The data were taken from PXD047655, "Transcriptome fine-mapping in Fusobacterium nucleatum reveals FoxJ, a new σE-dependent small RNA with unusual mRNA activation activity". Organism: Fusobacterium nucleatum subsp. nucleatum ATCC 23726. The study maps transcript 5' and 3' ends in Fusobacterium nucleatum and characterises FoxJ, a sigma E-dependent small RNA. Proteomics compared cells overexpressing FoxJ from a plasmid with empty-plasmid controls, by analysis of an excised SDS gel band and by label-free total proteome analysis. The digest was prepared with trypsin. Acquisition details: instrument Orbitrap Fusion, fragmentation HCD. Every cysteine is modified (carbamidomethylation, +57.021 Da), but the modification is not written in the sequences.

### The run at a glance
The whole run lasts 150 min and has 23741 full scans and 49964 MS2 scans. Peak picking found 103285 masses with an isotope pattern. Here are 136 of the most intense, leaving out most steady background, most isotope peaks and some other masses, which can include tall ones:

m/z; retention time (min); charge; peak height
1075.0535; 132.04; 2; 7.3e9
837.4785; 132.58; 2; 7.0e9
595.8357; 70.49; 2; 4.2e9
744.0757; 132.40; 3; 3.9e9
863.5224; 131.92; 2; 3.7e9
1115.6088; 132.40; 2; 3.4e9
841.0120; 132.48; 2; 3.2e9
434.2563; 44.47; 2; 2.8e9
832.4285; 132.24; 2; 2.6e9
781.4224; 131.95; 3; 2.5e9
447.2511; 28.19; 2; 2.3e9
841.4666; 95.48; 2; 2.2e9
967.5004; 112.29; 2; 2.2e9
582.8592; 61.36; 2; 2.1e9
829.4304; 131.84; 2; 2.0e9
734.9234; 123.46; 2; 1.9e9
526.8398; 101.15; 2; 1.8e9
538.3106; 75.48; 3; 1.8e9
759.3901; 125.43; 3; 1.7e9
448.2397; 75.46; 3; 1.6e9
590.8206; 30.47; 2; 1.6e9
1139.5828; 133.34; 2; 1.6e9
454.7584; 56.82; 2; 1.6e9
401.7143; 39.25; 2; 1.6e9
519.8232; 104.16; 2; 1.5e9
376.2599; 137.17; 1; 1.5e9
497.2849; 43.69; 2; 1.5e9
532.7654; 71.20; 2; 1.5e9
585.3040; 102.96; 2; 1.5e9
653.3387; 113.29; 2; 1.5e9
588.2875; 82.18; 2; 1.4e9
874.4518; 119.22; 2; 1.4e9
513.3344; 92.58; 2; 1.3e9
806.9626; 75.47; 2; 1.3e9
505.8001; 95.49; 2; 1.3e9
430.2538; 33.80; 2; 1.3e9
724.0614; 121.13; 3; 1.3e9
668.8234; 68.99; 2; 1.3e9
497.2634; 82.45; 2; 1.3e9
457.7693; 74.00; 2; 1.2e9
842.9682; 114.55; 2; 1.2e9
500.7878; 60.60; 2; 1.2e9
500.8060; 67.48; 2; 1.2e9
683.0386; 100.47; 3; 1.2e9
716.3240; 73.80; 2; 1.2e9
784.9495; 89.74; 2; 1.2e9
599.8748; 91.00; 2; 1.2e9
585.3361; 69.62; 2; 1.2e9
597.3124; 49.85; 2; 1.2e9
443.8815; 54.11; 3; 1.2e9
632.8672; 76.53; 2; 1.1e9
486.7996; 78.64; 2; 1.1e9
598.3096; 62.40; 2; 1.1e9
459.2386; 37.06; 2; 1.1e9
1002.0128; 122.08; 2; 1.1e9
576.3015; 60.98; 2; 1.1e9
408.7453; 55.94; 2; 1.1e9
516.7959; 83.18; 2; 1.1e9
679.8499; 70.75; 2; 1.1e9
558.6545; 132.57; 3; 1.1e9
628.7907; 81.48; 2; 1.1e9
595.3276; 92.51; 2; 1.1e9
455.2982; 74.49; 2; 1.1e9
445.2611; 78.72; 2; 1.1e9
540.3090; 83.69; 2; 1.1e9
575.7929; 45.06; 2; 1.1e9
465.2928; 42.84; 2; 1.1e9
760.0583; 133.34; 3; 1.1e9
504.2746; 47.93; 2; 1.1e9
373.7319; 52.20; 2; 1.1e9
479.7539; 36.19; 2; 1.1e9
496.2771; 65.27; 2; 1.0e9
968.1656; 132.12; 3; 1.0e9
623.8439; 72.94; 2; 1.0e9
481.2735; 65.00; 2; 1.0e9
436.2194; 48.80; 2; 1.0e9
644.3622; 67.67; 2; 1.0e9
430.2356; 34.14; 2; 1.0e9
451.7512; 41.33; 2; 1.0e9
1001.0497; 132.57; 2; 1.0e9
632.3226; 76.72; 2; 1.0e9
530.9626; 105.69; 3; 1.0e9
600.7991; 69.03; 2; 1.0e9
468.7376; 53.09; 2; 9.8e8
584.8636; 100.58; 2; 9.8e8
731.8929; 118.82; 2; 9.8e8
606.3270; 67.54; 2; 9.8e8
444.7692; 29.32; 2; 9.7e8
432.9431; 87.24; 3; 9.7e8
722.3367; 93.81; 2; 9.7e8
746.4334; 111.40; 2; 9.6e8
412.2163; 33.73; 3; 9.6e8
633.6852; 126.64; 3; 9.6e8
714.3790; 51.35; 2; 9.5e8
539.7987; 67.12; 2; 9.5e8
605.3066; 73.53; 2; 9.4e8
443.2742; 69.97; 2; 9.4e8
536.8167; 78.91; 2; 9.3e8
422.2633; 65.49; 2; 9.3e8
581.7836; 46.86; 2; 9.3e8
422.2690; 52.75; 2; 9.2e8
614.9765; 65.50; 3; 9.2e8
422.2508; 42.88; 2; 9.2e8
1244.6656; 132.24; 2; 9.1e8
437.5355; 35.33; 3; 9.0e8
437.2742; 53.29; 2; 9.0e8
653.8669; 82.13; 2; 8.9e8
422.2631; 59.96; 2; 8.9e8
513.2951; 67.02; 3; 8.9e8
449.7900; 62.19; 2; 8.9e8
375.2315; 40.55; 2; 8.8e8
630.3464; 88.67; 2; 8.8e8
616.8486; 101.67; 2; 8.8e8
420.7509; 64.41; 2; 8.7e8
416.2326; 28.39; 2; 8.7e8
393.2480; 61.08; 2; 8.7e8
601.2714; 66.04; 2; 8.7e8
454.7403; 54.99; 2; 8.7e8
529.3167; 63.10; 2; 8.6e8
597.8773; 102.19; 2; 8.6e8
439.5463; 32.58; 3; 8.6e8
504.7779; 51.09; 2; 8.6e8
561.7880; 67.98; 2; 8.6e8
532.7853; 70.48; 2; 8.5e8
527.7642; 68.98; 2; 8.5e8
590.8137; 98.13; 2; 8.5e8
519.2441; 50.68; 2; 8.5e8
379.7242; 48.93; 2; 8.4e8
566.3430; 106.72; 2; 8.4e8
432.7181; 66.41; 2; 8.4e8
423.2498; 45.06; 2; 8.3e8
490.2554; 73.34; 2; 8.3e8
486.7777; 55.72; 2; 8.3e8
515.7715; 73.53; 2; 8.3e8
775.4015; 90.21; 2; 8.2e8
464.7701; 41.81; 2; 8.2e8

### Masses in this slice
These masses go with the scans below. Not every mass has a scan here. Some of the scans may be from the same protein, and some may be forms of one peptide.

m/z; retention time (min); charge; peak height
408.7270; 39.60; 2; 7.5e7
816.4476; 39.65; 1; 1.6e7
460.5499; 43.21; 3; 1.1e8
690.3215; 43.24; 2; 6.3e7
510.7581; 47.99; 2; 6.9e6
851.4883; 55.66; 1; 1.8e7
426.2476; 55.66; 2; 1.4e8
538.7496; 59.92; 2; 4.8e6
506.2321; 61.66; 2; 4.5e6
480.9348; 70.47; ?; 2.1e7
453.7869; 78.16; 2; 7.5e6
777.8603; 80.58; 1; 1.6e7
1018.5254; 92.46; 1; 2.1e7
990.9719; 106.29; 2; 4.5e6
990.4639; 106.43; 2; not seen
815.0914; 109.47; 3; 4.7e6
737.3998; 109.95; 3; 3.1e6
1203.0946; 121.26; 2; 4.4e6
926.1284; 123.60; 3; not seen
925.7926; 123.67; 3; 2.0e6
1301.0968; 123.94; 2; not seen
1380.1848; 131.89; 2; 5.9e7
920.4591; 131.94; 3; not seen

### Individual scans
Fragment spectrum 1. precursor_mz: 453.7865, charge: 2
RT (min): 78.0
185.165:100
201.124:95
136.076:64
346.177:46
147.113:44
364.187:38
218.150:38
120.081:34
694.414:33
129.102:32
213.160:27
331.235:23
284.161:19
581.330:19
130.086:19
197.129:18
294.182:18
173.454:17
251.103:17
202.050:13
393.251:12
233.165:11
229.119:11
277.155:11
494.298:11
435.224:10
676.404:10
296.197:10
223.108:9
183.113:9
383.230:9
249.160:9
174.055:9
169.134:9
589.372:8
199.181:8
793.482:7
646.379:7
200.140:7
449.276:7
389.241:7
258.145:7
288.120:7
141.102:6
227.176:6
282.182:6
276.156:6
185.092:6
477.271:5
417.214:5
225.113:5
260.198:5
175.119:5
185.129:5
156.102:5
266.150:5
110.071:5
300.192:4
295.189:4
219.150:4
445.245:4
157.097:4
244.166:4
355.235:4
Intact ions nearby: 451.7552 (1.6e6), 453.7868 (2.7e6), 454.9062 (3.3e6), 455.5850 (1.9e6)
Marked peaks: 147.11 -> y1; 218.15 -> y2; 331.24 -> y3; 494.30 -> y4; 581.33 -> y5; 694.41 -> y6; 793.48 -> y7; 213.16 -> b2; 129.10 -> y1-H2O; 130.09 -> y1-NH3; 200.14 -> y2-H2O; 201.12 -> y2-NH3; 477.27 -> y4-NH3; 676.40 -> y6-H2O; 185.17 -> a2; 185.13 -> int. LA; 223.11 -> int. SY-CO; 249.16 -> int. YL-CO; 251.10 -> int. SY; 277.16 -> int. YL; 282.18 -> int. VLS-H2O; 300.19 -> int. VLS; 346.18 -> int. LSY-H2O; 364.19 -> int. LSY; 435.22 -> int. SYLA; 136.08 -> Imm-Y
ID: IVLSYLAK (confident)
Protein: Uncharacterized protein (HMPREF0397_0777, D5RC42)

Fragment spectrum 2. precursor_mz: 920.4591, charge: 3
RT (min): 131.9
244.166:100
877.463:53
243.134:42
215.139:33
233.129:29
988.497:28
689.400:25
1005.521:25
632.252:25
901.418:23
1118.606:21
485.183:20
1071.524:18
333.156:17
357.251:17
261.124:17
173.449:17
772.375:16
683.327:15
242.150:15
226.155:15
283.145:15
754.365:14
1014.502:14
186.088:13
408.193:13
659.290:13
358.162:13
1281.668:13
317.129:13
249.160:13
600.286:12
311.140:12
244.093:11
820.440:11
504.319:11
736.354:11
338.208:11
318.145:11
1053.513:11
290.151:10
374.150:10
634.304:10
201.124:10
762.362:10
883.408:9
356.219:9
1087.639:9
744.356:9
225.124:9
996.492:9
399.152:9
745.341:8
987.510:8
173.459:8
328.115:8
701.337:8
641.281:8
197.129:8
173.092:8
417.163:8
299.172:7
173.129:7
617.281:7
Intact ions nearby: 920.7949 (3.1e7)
Marked peaks: 244.17 -> y2; 357.25 -> y3; 504.32 -> y4; 689.40 -> y6; 820.44 -> y7; 877.46 -> y8; 1005.52 -> y9; 1118.61 -> y10; 1281.67 -> y11; 243.13 -> b2; 356.22 -> b3; 600.29 -> b5; 701.34 -> b6; 772.38 -> b7; 901.42 -> b8; 1014.50 -> b9; 1071.52 -> b10; 226.16 -> y2-H2O; 988.50 -> y9-NH3; 225.12 -> b2-H2O; 338.21 -> b3-H2O; 683.33 -> b6-H2O; 754.37 -> b7-H2O; 883.41 -> b8-H2O; 996.49 -> b9-H2O; 1053.51 -> b10-H2O; 215.14 -> a2; 173.09 -> int. TA; 186.09 -> int. QG; 233.13 -> int. PY-CO; 242.15 -> int. IQ; 261.12 -> int. PY; 283.15 -> int. YF-CO; 299.17 -> int. IQG; 311.14 -> int. YF; 317.13 -> int. QGM; 318.15 -> int. GPY; 333.16 -> int. GQF; 358.16 -> int. LED; 374.15 -> int. QGMG; 408.19 -> int. PYF; 417.16 -> int. EDTA
ID: ELLEDTAELGPYFYIQGMGQFLPK (confident)
Protein: Peptidyl-prolyl cis-trans isomerase (slyD, D5RCP9)

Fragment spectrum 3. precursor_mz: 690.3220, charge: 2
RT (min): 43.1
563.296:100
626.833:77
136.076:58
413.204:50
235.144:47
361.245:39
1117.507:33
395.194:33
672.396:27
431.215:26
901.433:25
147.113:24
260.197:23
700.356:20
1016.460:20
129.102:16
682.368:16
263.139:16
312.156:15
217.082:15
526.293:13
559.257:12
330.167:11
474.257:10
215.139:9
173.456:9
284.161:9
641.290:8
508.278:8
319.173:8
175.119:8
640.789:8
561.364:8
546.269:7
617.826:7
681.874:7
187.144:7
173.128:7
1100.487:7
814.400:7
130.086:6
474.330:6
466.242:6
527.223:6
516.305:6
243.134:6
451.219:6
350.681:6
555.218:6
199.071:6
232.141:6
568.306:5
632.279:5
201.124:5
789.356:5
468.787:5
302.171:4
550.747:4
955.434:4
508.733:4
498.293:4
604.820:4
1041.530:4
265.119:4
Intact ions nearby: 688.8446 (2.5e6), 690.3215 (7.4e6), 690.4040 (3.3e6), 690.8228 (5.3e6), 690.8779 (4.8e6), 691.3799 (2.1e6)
Marked peaks: 175.12 -> y1; 232.14 -> y2; 319.17 -> y3; 466.24 -> y4; 563.30 -> y5; 700.36 -> y6; 350.68 -> y6^2; 814.40 -> y7; 901.43 -> y8; 451.22 -> y8^2; 1016.46 -> y9; 508.73 -> y9^2; 1117.51 -> y10; 559.26 -> y10^2; 640.79 -> y11^2; 263.14 -> b2; 546.27 -> y5-NH3; 1100.49 -> y10-NH3; 550.75 -> y10-NH3^2; 632.28 -> y11-NH3^2; 235.14 -> a2; 199.07 -> int. TD-H2O; 217.08 -> int. TD; 265.12 -> int. YT; 136.08 -> Imm-Y; 641.29 -> y11^2+i
ID: VYTDSNHPFSGR (confident)
Protein: Peptidyl-prolyl cis-trans isomerase (slyD, D5RCP9)

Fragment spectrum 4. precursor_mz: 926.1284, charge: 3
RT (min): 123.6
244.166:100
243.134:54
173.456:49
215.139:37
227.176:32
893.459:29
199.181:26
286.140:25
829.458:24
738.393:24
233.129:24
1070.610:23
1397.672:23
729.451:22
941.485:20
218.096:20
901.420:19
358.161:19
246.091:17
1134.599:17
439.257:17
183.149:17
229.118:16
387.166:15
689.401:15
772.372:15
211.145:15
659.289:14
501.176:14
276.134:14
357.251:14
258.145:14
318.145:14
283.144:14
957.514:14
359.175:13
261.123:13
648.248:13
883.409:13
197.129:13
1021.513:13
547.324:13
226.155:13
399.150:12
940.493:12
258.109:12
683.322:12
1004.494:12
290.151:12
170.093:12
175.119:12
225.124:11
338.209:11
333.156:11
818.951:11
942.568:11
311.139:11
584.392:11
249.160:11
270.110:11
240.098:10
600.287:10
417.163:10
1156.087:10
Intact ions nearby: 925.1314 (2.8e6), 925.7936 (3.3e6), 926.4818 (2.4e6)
Marked peaks: 244.17 -> y2; 357.25 -> y3; 689.40 -> y6; 893.46 -> y8; 1021.51 -> y9; 1134.60 -> y10; 243.13 -> b2; 600.29 -> b5; 772.37 -> b7; 901.42 -> b8; 226.16 -> y2-H2O; 829.46 -> y8-CH4SO; 957.51 -> y9-CH4SO; 1004.49 -> y9-NH3; 225.12 -> b2-H2O; 338.21 -> b3-H2O; 683.32 -> b6-H2O; 883.41 -> b8-H2O; 215.14 -> a2; 318.15 -> int. GPY; 333.16 -> int. GQF; 358.16 -> int. LED; 417.16 -> int. EDTA
ID: ELLEDTAELGPYFYIQGM(+15.99)GQFLPK as its M+1 isotope (probable)
Protein: Peptidyl-prolyl cis-trans isomerase (slyD, D5RCP9)

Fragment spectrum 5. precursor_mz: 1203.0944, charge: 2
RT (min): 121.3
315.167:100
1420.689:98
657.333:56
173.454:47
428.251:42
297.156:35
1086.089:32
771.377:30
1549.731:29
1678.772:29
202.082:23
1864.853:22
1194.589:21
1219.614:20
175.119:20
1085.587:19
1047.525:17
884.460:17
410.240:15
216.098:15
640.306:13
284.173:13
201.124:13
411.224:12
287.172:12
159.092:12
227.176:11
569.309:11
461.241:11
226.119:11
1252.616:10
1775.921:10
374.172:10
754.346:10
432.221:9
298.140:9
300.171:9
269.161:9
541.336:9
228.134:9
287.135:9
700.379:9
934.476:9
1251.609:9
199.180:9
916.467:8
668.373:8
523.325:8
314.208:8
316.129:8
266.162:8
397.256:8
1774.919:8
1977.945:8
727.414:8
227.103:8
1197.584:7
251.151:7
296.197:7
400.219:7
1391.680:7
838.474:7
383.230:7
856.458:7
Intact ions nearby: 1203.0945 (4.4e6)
Marked peaks: 175.12 -> y1; 432.22 -> y3; 657.33 -> y5; 771.38 -> y6; 884.46 -> y7; 1047.53 -> y8; 1194.59 -> y9; 1420.69 -> y11; 1549.73 -> y12; 1678.77 -> y13; 1864.85 -> y14; 1977.95 -> y15; 202.08 -> b2; 315.17 -> b3; 428.25 -> b4; 541.34 -> b5; 727.41 -> b6; 856.46 -> b7; 287.14 -> y2-NH3; 640.31 -> y5-NH3; 754.35 -> y6-NH3; 297.16 -> b3-H2O; 298.14 -> b3-NH3; 410.24 -> b4-H2O; 411.22 -> b4-NH3; 523.33 -> b5-H2O; 287.17 -> a3; 199.18 -> int. IL-CO; 201.12 -> int. SI; 226.12 -> int. PQ; 227.10 -> int. EP; 227.18 -> int. IL; 228.13 -> int. LN; 296.20 -> int. SIL-H2O; 300.17 -> int. LW; 314.21 -> int. SIL; 316.13 -> int. WE; 374.17 -> int. PEF; 159.09 -> Imm-W
ID: NSILLWEEPEFYLNPQQER (confident)
Protein: Uncharacterized protein (HMPREF0397_0777, D5RC42)

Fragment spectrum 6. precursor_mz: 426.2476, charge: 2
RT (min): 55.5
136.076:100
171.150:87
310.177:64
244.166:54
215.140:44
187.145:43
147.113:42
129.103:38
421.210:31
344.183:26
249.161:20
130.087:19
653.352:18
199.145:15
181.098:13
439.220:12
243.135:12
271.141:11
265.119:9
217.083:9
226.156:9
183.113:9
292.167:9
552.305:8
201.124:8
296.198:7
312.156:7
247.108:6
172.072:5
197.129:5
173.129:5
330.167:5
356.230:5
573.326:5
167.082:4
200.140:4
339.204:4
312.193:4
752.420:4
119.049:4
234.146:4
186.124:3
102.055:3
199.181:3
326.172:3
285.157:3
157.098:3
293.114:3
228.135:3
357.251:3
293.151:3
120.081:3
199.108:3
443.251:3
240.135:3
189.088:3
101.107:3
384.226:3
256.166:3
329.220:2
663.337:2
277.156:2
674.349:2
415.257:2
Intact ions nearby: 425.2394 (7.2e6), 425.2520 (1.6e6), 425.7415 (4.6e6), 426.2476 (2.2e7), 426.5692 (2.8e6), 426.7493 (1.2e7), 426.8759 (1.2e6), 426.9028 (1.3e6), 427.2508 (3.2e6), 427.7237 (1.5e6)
Marked peaks: 147.11 -> y1; 310.18 -> y2; 439.22 -> y3; 552.31 -> y4; 653.35 -> y5; 752.42 -> y6; 199.15 -> b2; 129.10 -> y1-H2O; 130.09 -> y1-NH3; 292.17 -> y2-H2O; 293.15 -> y2-NH3; 421.21 -> y3-H2O; 171.15 -> a2; 173.13 -> int. VT-CO; 183.11 -> int. VT-H2O; 187.15 -> int. TL-CO; 197.13 -> int. TL-H2O; 201.12 -> int. VT; 215.14 -> int. TL; 243.14 -> int. LE; 265.12 -> int. EY-CO; 293.11 -> int. EY; 326.17 -> int. TLE-H2O; 344.18 -> int. TLE; 443.25 -> int. VTLE; 101.11 -> Imm-K; 102.06 -> Imm-E; 136.08 -> Imm-Y
ID: VVTLEYK (confident)
Protein: Peptidyl-prolyl cis-trans isomerase (slyD, D5RCP9)

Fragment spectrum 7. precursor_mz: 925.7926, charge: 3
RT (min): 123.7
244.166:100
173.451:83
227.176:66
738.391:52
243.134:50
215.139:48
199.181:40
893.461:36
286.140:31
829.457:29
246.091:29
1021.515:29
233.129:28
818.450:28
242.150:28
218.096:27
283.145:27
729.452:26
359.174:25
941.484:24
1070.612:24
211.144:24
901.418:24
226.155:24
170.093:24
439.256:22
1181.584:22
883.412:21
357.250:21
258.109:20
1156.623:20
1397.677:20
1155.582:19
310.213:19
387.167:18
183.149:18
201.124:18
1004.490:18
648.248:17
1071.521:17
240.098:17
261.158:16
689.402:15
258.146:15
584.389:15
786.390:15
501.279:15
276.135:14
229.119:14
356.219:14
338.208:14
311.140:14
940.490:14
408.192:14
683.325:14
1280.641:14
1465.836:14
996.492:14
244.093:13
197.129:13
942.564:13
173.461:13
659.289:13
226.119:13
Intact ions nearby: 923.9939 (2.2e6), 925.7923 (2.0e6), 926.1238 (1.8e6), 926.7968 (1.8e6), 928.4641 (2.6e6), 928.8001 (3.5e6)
Against scan 2, the neutral mass is about 16.00 Da heavier. Recurring here: that scan's b2, b3, b8, b10, y2, y3 and y6. Moved by the same mass: scan 2's y8 to 893.46, y9 to 1021.52.
Marked peaks: 244.17 -> y2; 357.25 -> y3; 689.40 -> y6; 893.46 -> y8; 1021.52 -> y9; 243.13 -> b2; 356.22 -> b3; 901.42 -> b8; 1071.52 -> b10; 226.16 -> y2-H2O; 829.46 -> y8-CH4SO; 1004.49 -> y9-NH3; 1280.64 -> y11-NH3; 338.21 -> b3-H2O; 683.33 -> b6-H2O; 883.41 -> b8-H2O; 996.49 -> b9-H2O; 215.14 -> a2; 408.19 -> int. PYF
ID: ELLEDTAELGPYFYIQGM(+15.99)GQFLPK (probable)
Protein: Peptidyl-prolyl cis-trans isomerase (slyD, D5RCP9)

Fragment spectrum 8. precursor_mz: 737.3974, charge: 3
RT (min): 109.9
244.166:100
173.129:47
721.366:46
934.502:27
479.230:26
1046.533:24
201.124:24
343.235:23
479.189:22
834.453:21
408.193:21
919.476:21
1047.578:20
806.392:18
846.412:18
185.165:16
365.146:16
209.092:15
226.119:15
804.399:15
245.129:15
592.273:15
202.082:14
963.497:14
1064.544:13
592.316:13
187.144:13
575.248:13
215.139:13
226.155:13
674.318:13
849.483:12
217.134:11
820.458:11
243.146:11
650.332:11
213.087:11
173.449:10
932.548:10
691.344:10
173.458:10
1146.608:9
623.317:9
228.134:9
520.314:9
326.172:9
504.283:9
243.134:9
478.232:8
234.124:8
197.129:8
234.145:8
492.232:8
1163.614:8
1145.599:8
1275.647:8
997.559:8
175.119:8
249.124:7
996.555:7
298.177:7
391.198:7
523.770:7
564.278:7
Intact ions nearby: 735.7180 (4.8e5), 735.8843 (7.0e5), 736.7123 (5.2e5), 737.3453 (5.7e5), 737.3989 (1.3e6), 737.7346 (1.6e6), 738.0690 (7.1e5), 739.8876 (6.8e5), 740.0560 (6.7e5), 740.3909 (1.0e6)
Marked peaks: 244.17 -> y2; 343.24 -> y3; 820.46 -> y7; 934.50 -> y8; 1047.58 -> y9; 243.15 -> b2; 650.33 -> b5; 721.37 -> b6; 834.45 -> b7; 963.50 -> b8; 1064.54 -> b9; 1163.61 -> b10; 226.16 -> y2-H2O; 226.12 -> b2-NH3; 1046.53 -> b9-H2O; 523.77 -> b9-H2O^2; 1145.60 -> b10-H2O; 365.15 -> int. SNY; 391.20 -> int. NYI; 408.19 -> int. PFY; 478.23 -> int. SNYI; 479.19 -> int. NSNY; 479.23 -> int. PFYA; 592.32 -> int. PFYAL
ID: NKPFYALETVINSNYIVPK (confident)
Protein: Uncharacterized protein (HMPREF0397_0777, D5RC42)
Probably mixed in: SIENLLNSIEESK, charge 2, m/z 738.38; its peaks: 201.12 -> b2; 234.15 -> y2; 492.23 -> y4; 806.39 -> y7; 919.48 -> y8; 1146.61 -> y10; 1275.65 -> y11

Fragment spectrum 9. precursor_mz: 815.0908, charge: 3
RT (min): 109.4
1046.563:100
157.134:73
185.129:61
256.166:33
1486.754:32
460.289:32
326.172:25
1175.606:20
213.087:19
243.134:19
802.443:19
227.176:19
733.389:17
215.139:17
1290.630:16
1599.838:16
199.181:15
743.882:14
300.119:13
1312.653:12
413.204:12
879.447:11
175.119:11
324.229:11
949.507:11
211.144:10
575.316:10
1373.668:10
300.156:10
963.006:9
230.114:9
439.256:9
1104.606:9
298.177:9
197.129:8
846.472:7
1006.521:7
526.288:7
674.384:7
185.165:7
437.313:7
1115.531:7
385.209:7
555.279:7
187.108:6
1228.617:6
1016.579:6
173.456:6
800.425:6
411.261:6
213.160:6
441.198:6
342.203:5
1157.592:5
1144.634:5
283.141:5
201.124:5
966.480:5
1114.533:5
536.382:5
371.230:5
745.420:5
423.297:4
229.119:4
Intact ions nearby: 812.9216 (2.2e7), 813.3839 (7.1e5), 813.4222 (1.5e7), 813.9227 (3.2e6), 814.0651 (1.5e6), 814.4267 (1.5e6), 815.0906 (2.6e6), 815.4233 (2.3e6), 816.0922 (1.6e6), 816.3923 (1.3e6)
Marked peaks: -
ID: unknown

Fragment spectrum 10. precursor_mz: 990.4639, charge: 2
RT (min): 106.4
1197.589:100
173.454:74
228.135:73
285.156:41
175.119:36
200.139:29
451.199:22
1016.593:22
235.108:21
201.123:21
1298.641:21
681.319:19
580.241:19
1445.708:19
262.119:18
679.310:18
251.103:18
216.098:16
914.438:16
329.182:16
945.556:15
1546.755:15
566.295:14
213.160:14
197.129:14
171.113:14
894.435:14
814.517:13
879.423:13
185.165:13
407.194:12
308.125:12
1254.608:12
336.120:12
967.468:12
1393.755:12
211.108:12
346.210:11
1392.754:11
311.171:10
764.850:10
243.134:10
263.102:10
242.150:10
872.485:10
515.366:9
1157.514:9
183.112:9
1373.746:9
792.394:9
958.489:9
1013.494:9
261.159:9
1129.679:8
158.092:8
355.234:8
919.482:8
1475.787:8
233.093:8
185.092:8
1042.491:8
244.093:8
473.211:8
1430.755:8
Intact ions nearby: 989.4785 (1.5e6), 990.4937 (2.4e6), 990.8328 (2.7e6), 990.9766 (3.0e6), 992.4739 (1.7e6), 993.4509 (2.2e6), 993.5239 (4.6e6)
Marked peaks: 451.20 -> y4; 580.24 -> y5; 679.31 -> y6; 792.39 -> y7; 879.42 -> y8; 1042.49 -> y9; 1157.51 -> y10; 228.14 -> b2; 285.16 -> b3; 211.11 -> b2-NH3; 200.14 -> a2
ID: NLGIFNYDYSIVECGSK as its M+1 isotope (probable); NLGIFN(+0.98)YDYSIVECGSK (unlikely)
Protein: Uncharacterized protein (HMPREF0397_0777, D5RC42)

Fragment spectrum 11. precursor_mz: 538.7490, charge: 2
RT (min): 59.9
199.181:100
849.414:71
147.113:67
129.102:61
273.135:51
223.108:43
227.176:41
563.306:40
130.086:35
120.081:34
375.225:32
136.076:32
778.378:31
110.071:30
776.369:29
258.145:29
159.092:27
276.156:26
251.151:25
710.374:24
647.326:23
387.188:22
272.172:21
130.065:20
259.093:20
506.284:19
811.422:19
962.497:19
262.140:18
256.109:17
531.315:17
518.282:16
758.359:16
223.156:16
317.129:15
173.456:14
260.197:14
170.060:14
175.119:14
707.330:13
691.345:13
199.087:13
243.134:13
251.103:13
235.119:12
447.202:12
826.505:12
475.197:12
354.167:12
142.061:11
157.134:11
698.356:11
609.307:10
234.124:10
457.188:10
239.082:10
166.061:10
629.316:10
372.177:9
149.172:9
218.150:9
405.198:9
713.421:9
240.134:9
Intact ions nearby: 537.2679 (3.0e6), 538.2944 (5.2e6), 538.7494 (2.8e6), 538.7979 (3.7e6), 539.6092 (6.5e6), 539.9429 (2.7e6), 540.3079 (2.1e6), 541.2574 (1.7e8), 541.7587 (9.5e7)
Marked peaks: 147.11 -> y1; 276.16 -> y2; 405.20 -> y3; 518.28 -> y4; 647.33 -> y5; 776.37 -> y6; 129.10 -> y1-H2O; 130.09 -> y1-NH3; 258.15 -> y2-H2O; 387.19 -> y3-H2O; 629.32 -> y5-H2O; 758.36 -> y6-H2O; 273.14 -> a2; 354.17 -> int. EEI-H2O; 372.18 -> int. EEI; 159.09 -> Imm-W
ID: NWEEIEEK (confident)
Protein: Uncharacterized protein (HMPREF0397_0777, D5RC42)

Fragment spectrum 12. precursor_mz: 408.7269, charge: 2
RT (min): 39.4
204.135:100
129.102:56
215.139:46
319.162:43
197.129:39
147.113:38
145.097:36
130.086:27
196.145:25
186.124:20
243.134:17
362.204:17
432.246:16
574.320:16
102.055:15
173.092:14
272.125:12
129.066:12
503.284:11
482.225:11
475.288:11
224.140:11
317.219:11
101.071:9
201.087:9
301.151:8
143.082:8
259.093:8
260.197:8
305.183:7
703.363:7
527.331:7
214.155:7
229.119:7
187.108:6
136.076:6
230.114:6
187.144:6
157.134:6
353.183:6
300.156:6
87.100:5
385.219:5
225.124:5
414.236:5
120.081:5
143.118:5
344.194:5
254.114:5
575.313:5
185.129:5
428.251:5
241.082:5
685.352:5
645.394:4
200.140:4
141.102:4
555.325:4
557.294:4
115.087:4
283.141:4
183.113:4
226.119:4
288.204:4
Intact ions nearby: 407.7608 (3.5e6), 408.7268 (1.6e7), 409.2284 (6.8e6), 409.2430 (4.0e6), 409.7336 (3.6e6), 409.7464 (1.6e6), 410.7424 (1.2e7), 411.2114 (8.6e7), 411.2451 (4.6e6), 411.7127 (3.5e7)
Marked peaks: 147.11 -> y1; 204.14 -> y2; 319.16 -> y3; 432.25 -> y4; 503.28 -> y5; 574.32 -> y6; 703.36 -> y7; 243.13 -> b2; 129.10 -> y1-H2O; 130.09 -> y1-NH3; 186.12 -> y2-H2O; 187.11 -> y2-NH3; 301.15 -> y3-H2O; 414.24 -> y4-H2O; 557.29 -> y6-NH3; 685.35 -> y7-H2O; 225.12 -> b2-H2O; 215.14 -> a2; 115.09 -> int. AA-CO; 143.08 -> int. AA; 157.13 -> int. AL-CO; 173.09 -> int. EA-CO; 185.13 -> int. AL; 201.09 -> int. EA; 229.12 -> int. LD; 254.11 -> int. EAA-H2O; 272.13 -> int. EAA; 300.16 -> int. ALD; 102.06 -> Imm-E
ID: IEAALDGK (confident)
Protein: Peptidyl-prolyl cis-trans isomerase (slyD, D5RCP9)

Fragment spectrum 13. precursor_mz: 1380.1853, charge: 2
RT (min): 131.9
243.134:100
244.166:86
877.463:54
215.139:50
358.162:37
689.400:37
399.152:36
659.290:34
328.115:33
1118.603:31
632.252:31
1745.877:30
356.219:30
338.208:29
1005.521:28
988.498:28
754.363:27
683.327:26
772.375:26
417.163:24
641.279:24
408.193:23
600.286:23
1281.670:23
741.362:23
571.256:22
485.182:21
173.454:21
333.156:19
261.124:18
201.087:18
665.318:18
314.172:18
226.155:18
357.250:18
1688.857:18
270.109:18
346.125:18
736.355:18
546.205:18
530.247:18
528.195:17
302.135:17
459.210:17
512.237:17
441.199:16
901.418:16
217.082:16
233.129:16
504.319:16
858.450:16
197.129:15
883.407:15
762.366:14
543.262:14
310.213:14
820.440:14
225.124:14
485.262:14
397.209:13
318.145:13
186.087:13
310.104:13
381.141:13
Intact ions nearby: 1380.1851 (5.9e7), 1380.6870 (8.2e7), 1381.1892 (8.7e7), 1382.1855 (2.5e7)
Same neutral mass as scan 2, at another charge and at about the same time. The peaks in common include scan 2's y3, y4, y6, y7, y8, y9, y10 and y11.
Marked peaks: 244.17 -> y2; 357.25 -> y3; 504.32 -> y4; 689.40 -> y6; 820.44 -> y7; 877.46 -> y8; 1005.52 -> y9; 1118.60 -> y10; 1281.67 -> y11; 1688.86 -> y14; 1745.88 -> y15; 243.13 -> b2; 356.22 -> b3; 485.26 -> b4; 600.29 -> b5; 772.38 -> b7; 901.42 -> b8; 226.16 -> y2-H2O; 988.50 -> y9-NH3; 225.12 -> b2-H2O; 338.21 -> b3-H2O; 683.33 -> b6-H2O; 754.36 -> b7-H2O; 883.41 -> b8-H2O; 215.14 -> a2; 186.09 -> int. QG; 201.09 -> int. AE; 217.08 -> int. DT; 233.13 -> int. PY-CO; 261.12 -> int. PY; 302.14 -> int. TAE; 314.17 -> int. AEL; 318.15 -> int. GPY; 328.12 -> int. EDT-H2O; 333.16 -> int. GQF; 346.13 -> int. EDT; 358.16 -> int. LED; 397.21 -> int. ELGP; 408.19 -> int. PYF; 417.16 -> int. EDTA; 459.21 -> int. LEDT; 571.26 -> int. PYFY
ID: ELLEDTAELGPYFYIQGMGQFLPK (confident)
Protein: Peptidyl-prolyl cis-trans isomerase (slyD, D5RCP9)

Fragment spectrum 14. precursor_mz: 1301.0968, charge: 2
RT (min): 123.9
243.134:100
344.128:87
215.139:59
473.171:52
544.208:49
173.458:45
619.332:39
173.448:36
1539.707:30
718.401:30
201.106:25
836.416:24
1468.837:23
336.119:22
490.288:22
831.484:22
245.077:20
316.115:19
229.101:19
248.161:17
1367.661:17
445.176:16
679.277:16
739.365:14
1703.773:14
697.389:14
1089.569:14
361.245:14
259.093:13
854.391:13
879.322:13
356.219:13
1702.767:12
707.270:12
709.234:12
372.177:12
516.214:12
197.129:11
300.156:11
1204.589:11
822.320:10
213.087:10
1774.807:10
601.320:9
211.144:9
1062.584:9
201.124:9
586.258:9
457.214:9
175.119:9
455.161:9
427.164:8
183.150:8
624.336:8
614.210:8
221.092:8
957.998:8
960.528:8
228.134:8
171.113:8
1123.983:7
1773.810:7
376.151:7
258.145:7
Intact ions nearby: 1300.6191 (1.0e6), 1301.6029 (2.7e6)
Marked peaks: 248.16 -> y2; 361.25 -> y3; 490.29 -> y4; 619.33 -> y5; 718.40 -> y6; 831.48 -> y7; 960.53 -> y8; 1089.57 -> y9; 1204.59 -> y10; 1367.66 -> y11; 1539.71 -> y13; 1702.77 -> y14; 1773.81 -> y15; 243.13 -> b2; 356.22 -> b3; 601.32 -> y5-H2O; 215.14 -> a2; 316.12 -> int. DEA; 336.12 -> int. YGD; 344.13 -> int. PMD; 372.18 -> int. EEL; 457.21 -> int. IPMD; 473.17 -> int. PMDE; 544.21 -> int. PMDEA; 707.27 -> int. PMDEAY; 1703.77 -> y14+i; 1774.81 -> y15+i
ID: IEIPMDEAYGDYDEELVEELTK (confident)
Protein: Peptidyl-prolyl cis-trans isomerase (slyD, D5RCP9)

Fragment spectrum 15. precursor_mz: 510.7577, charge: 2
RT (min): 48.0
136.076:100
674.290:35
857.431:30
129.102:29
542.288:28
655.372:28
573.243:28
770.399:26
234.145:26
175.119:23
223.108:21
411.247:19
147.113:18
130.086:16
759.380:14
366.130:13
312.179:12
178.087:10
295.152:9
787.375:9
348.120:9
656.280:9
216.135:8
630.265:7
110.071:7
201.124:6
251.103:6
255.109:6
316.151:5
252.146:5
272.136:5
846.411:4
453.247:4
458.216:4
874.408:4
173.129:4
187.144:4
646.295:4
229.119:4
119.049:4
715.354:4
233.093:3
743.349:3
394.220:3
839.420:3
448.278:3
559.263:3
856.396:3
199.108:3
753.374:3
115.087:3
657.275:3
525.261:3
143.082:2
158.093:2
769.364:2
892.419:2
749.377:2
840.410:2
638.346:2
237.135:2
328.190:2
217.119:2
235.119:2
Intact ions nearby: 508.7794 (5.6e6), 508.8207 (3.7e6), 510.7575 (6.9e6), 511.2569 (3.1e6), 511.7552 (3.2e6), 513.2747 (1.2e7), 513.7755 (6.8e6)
Marked peaks: 147.11 -> y1; 234.15 -> y2; 448.28 -> y4; 749.38 -> y6; 453.25 -> y7^2; 272.14 -> b2; 458.22 -> b3; 573.24 -> b4; 674.29 -> b5; 787.38 -> b6; 874.41 -> b7; 129.10 -> y1-H2O; 130.09 -> y1-NH3; 216.14 -> y2-H2O; 217.12 -> y2-NH3; 255.11 -> b2-NH3; 656.28 -> b5-H2O; 769.36 -> b6-H2O; 856.40 -> b7-H2O; 646.30 -> a5; 759.38 -> a6; 846.41 -> a7; 559.26 -> int. RWDT
ID: DRWDTISK (confident)
Protein: Ribosomal RNA small subunit methyltransferase E (HMPREF0397_1148, D5RD63)
Probably mixed in: YSDLMVHR, charge 2, m/z 510.75; its peaks: 175.12 -> y1; 251.10 -> b2; 312.18 -> y2; 366.13 -> b3; 411.25 -> y3; 542.29 -> y4; 655.37 -> y5; 770.40 -> y6; 857.43 -> y7

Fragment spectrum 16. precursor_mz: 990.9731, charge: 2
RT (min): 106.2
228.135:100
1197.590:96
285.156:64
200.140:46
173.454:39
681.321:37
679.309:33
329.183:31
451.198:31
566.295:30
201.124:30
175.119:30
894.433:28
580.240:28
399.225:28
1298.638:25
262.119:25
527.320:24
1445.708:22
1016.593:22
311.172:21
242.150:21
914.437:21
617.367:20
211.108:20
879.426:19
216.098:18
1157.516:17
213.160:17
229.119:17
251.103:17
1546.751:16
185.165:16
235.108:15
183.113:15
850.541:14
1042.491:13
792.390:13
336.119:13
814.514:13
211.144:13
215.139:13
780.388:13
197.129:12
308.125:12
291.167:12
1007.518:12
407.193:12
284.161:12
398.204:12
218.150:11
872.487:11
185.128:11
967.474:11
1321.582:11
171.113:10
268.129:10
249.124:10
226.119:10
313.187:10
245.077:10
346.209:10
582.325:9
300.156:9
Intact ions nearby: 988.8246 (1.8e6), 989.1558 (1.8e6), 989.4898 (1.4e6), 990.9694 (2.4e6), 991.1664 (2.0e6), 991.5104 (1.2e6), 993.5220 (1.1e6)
Marked peaks: 291.17 -> y3; 451.20 -> y4; 580.24 -> y5; 679.31 -> y6; 792.39 -> y7; 879.43 -> y8; 1042.49 -> y9; 1157.52 -> y10; 228.14 -> b2; 285.16 -> b3; 211.11 -> b2-NH3; 268.13 -> b3-NH3; 200.14 -> a2
ID: NLGIFNYDYSIVECGSK as its M+2 isotope (confident)
Protein: Uncharacterized protein (HMPREF0397_0777, D5RC42)

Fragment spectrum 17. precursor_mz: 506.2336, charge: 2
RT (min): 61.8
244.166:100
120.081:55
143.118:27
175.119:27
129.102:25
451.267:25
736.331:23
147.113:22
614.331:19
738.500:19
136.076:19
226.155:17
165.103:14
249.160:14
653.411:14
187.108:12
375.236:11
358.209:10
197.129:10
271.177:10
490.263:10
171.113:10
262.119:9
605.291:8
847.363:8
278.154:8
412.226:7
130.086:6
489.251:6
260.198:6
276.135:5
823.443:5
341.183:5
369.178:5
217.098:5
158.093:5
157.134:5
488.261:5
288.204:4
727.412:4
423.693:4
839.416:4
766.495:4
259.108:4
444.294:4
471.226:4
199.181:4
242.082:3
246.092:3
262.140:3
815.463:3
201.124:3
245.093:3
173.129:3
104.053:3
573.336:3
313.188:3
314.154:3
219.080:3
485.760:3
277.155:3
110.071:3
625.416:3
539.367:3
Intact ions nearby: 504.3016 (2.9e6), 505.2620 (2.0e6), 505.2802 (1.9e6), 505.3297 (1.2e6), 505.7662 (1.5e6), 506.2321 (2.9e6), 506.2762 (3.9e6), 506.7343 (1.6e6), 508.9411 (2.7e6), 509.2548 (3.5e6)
Marked peaks: 175.12 -> y1; 288.20 -> y2; 375.24 -> y3; 490.26 -> y4; 605.29 -> y5; 736.33 -> y6; 276.14 -> b2; 158.09 -> y1-NH3; 271.18 -> y2-NH3; 358.21 -> y3-NH3; 847.36 -> y7-NH3; 423.69 -> y7-H2O^2; 259.11 -> b2-NH3; 104.05 -> Imm-M; 120.08 -> Imm-F
ID: FQMDDSIR (confident)
Protein: Probable nicotinate-nucleotide pyrophosphorylase [carboxylating] (nadC, D5RE64)

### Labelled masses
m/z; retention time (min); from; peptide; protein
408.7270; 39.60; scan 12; IEAALDGK; slyD
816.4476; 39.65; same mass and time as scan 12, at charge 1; IEAALDGK; slyD
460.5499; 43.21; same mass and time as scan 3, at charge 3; VYTDSNHPFSGR; slyD
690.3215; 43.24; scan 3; VYTDSNHPFSGR; slyD
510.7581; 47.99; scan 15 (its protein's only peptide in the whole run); DRWDTISK; Ribosomal RNA small subunit methyltransferase E (D5RD63) (rests on one peptide)
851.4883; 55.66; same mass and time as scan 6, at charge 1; VVTLEYK; slyD
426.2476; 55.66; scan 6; VVTLEYK; slyD
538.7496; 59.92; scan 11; NWEEIEEK; Uncharacterized protein (D5RC42)
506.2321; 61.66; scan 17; FQMDDSIR; nadC
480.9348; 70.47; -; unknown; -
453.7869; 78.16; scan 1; IVLSYLAK; Uncharacterized protein (D5RC42)
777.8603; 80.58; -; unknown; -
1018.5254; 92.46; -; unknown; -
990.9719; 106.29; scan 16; NLGIFNYDYSIVECGSK as its M+2 isotope; Uncharacterized protein (D5RC42)
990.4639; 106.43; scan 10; NLGIFNYDYSIVECGSK as its M+1 isotope; Uncharacterized protein (D5RC42)
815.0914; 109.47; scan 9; unknown; -
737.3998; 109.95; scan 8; NKPFYALETVINSNYIVPK; Uncharacterized protein (D5RC42)
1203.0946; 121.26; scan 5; NSILLWEEPEFYLNPQQER; Uncharacterized protein (D5RC42)
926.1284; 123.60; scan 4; ELLEDTAELGPYFYIQGM(+15.99)GQFLPK as its M+1 isotope; slyD
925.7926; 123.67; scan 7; ELLEDTAELGPYFYIQGM(+15.99)GQFLPK; slyD
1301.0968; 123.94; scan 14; IEIPMDEAYGDYDEELVEELTK; slyD
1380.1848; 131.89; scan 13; ELLEDTAELGPYFYIQGMGQFLPK; slyD
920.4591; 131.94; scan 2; ELLEDTAELGPYFYIQGMGQFLPK; slyD

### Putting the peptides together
- Scans 1, 5, 8, 10, 11 and 16: 5 peptides of Uncharacterized protein (HMPREF0397_0777, D5RC42). These scans cover residues 106-113, 195-213, 304-328 and 406-424 of its 438 residues.
- Scans 2, 3, 4, 6, 7, 12, 13 and 14: 5 peptides of Peptidyl-prolyl cis-trans isomerase (slyD, D5RCP9). These scans cover residues 8-14, 22-53, 61-82 and 119-130 of its 164 residues.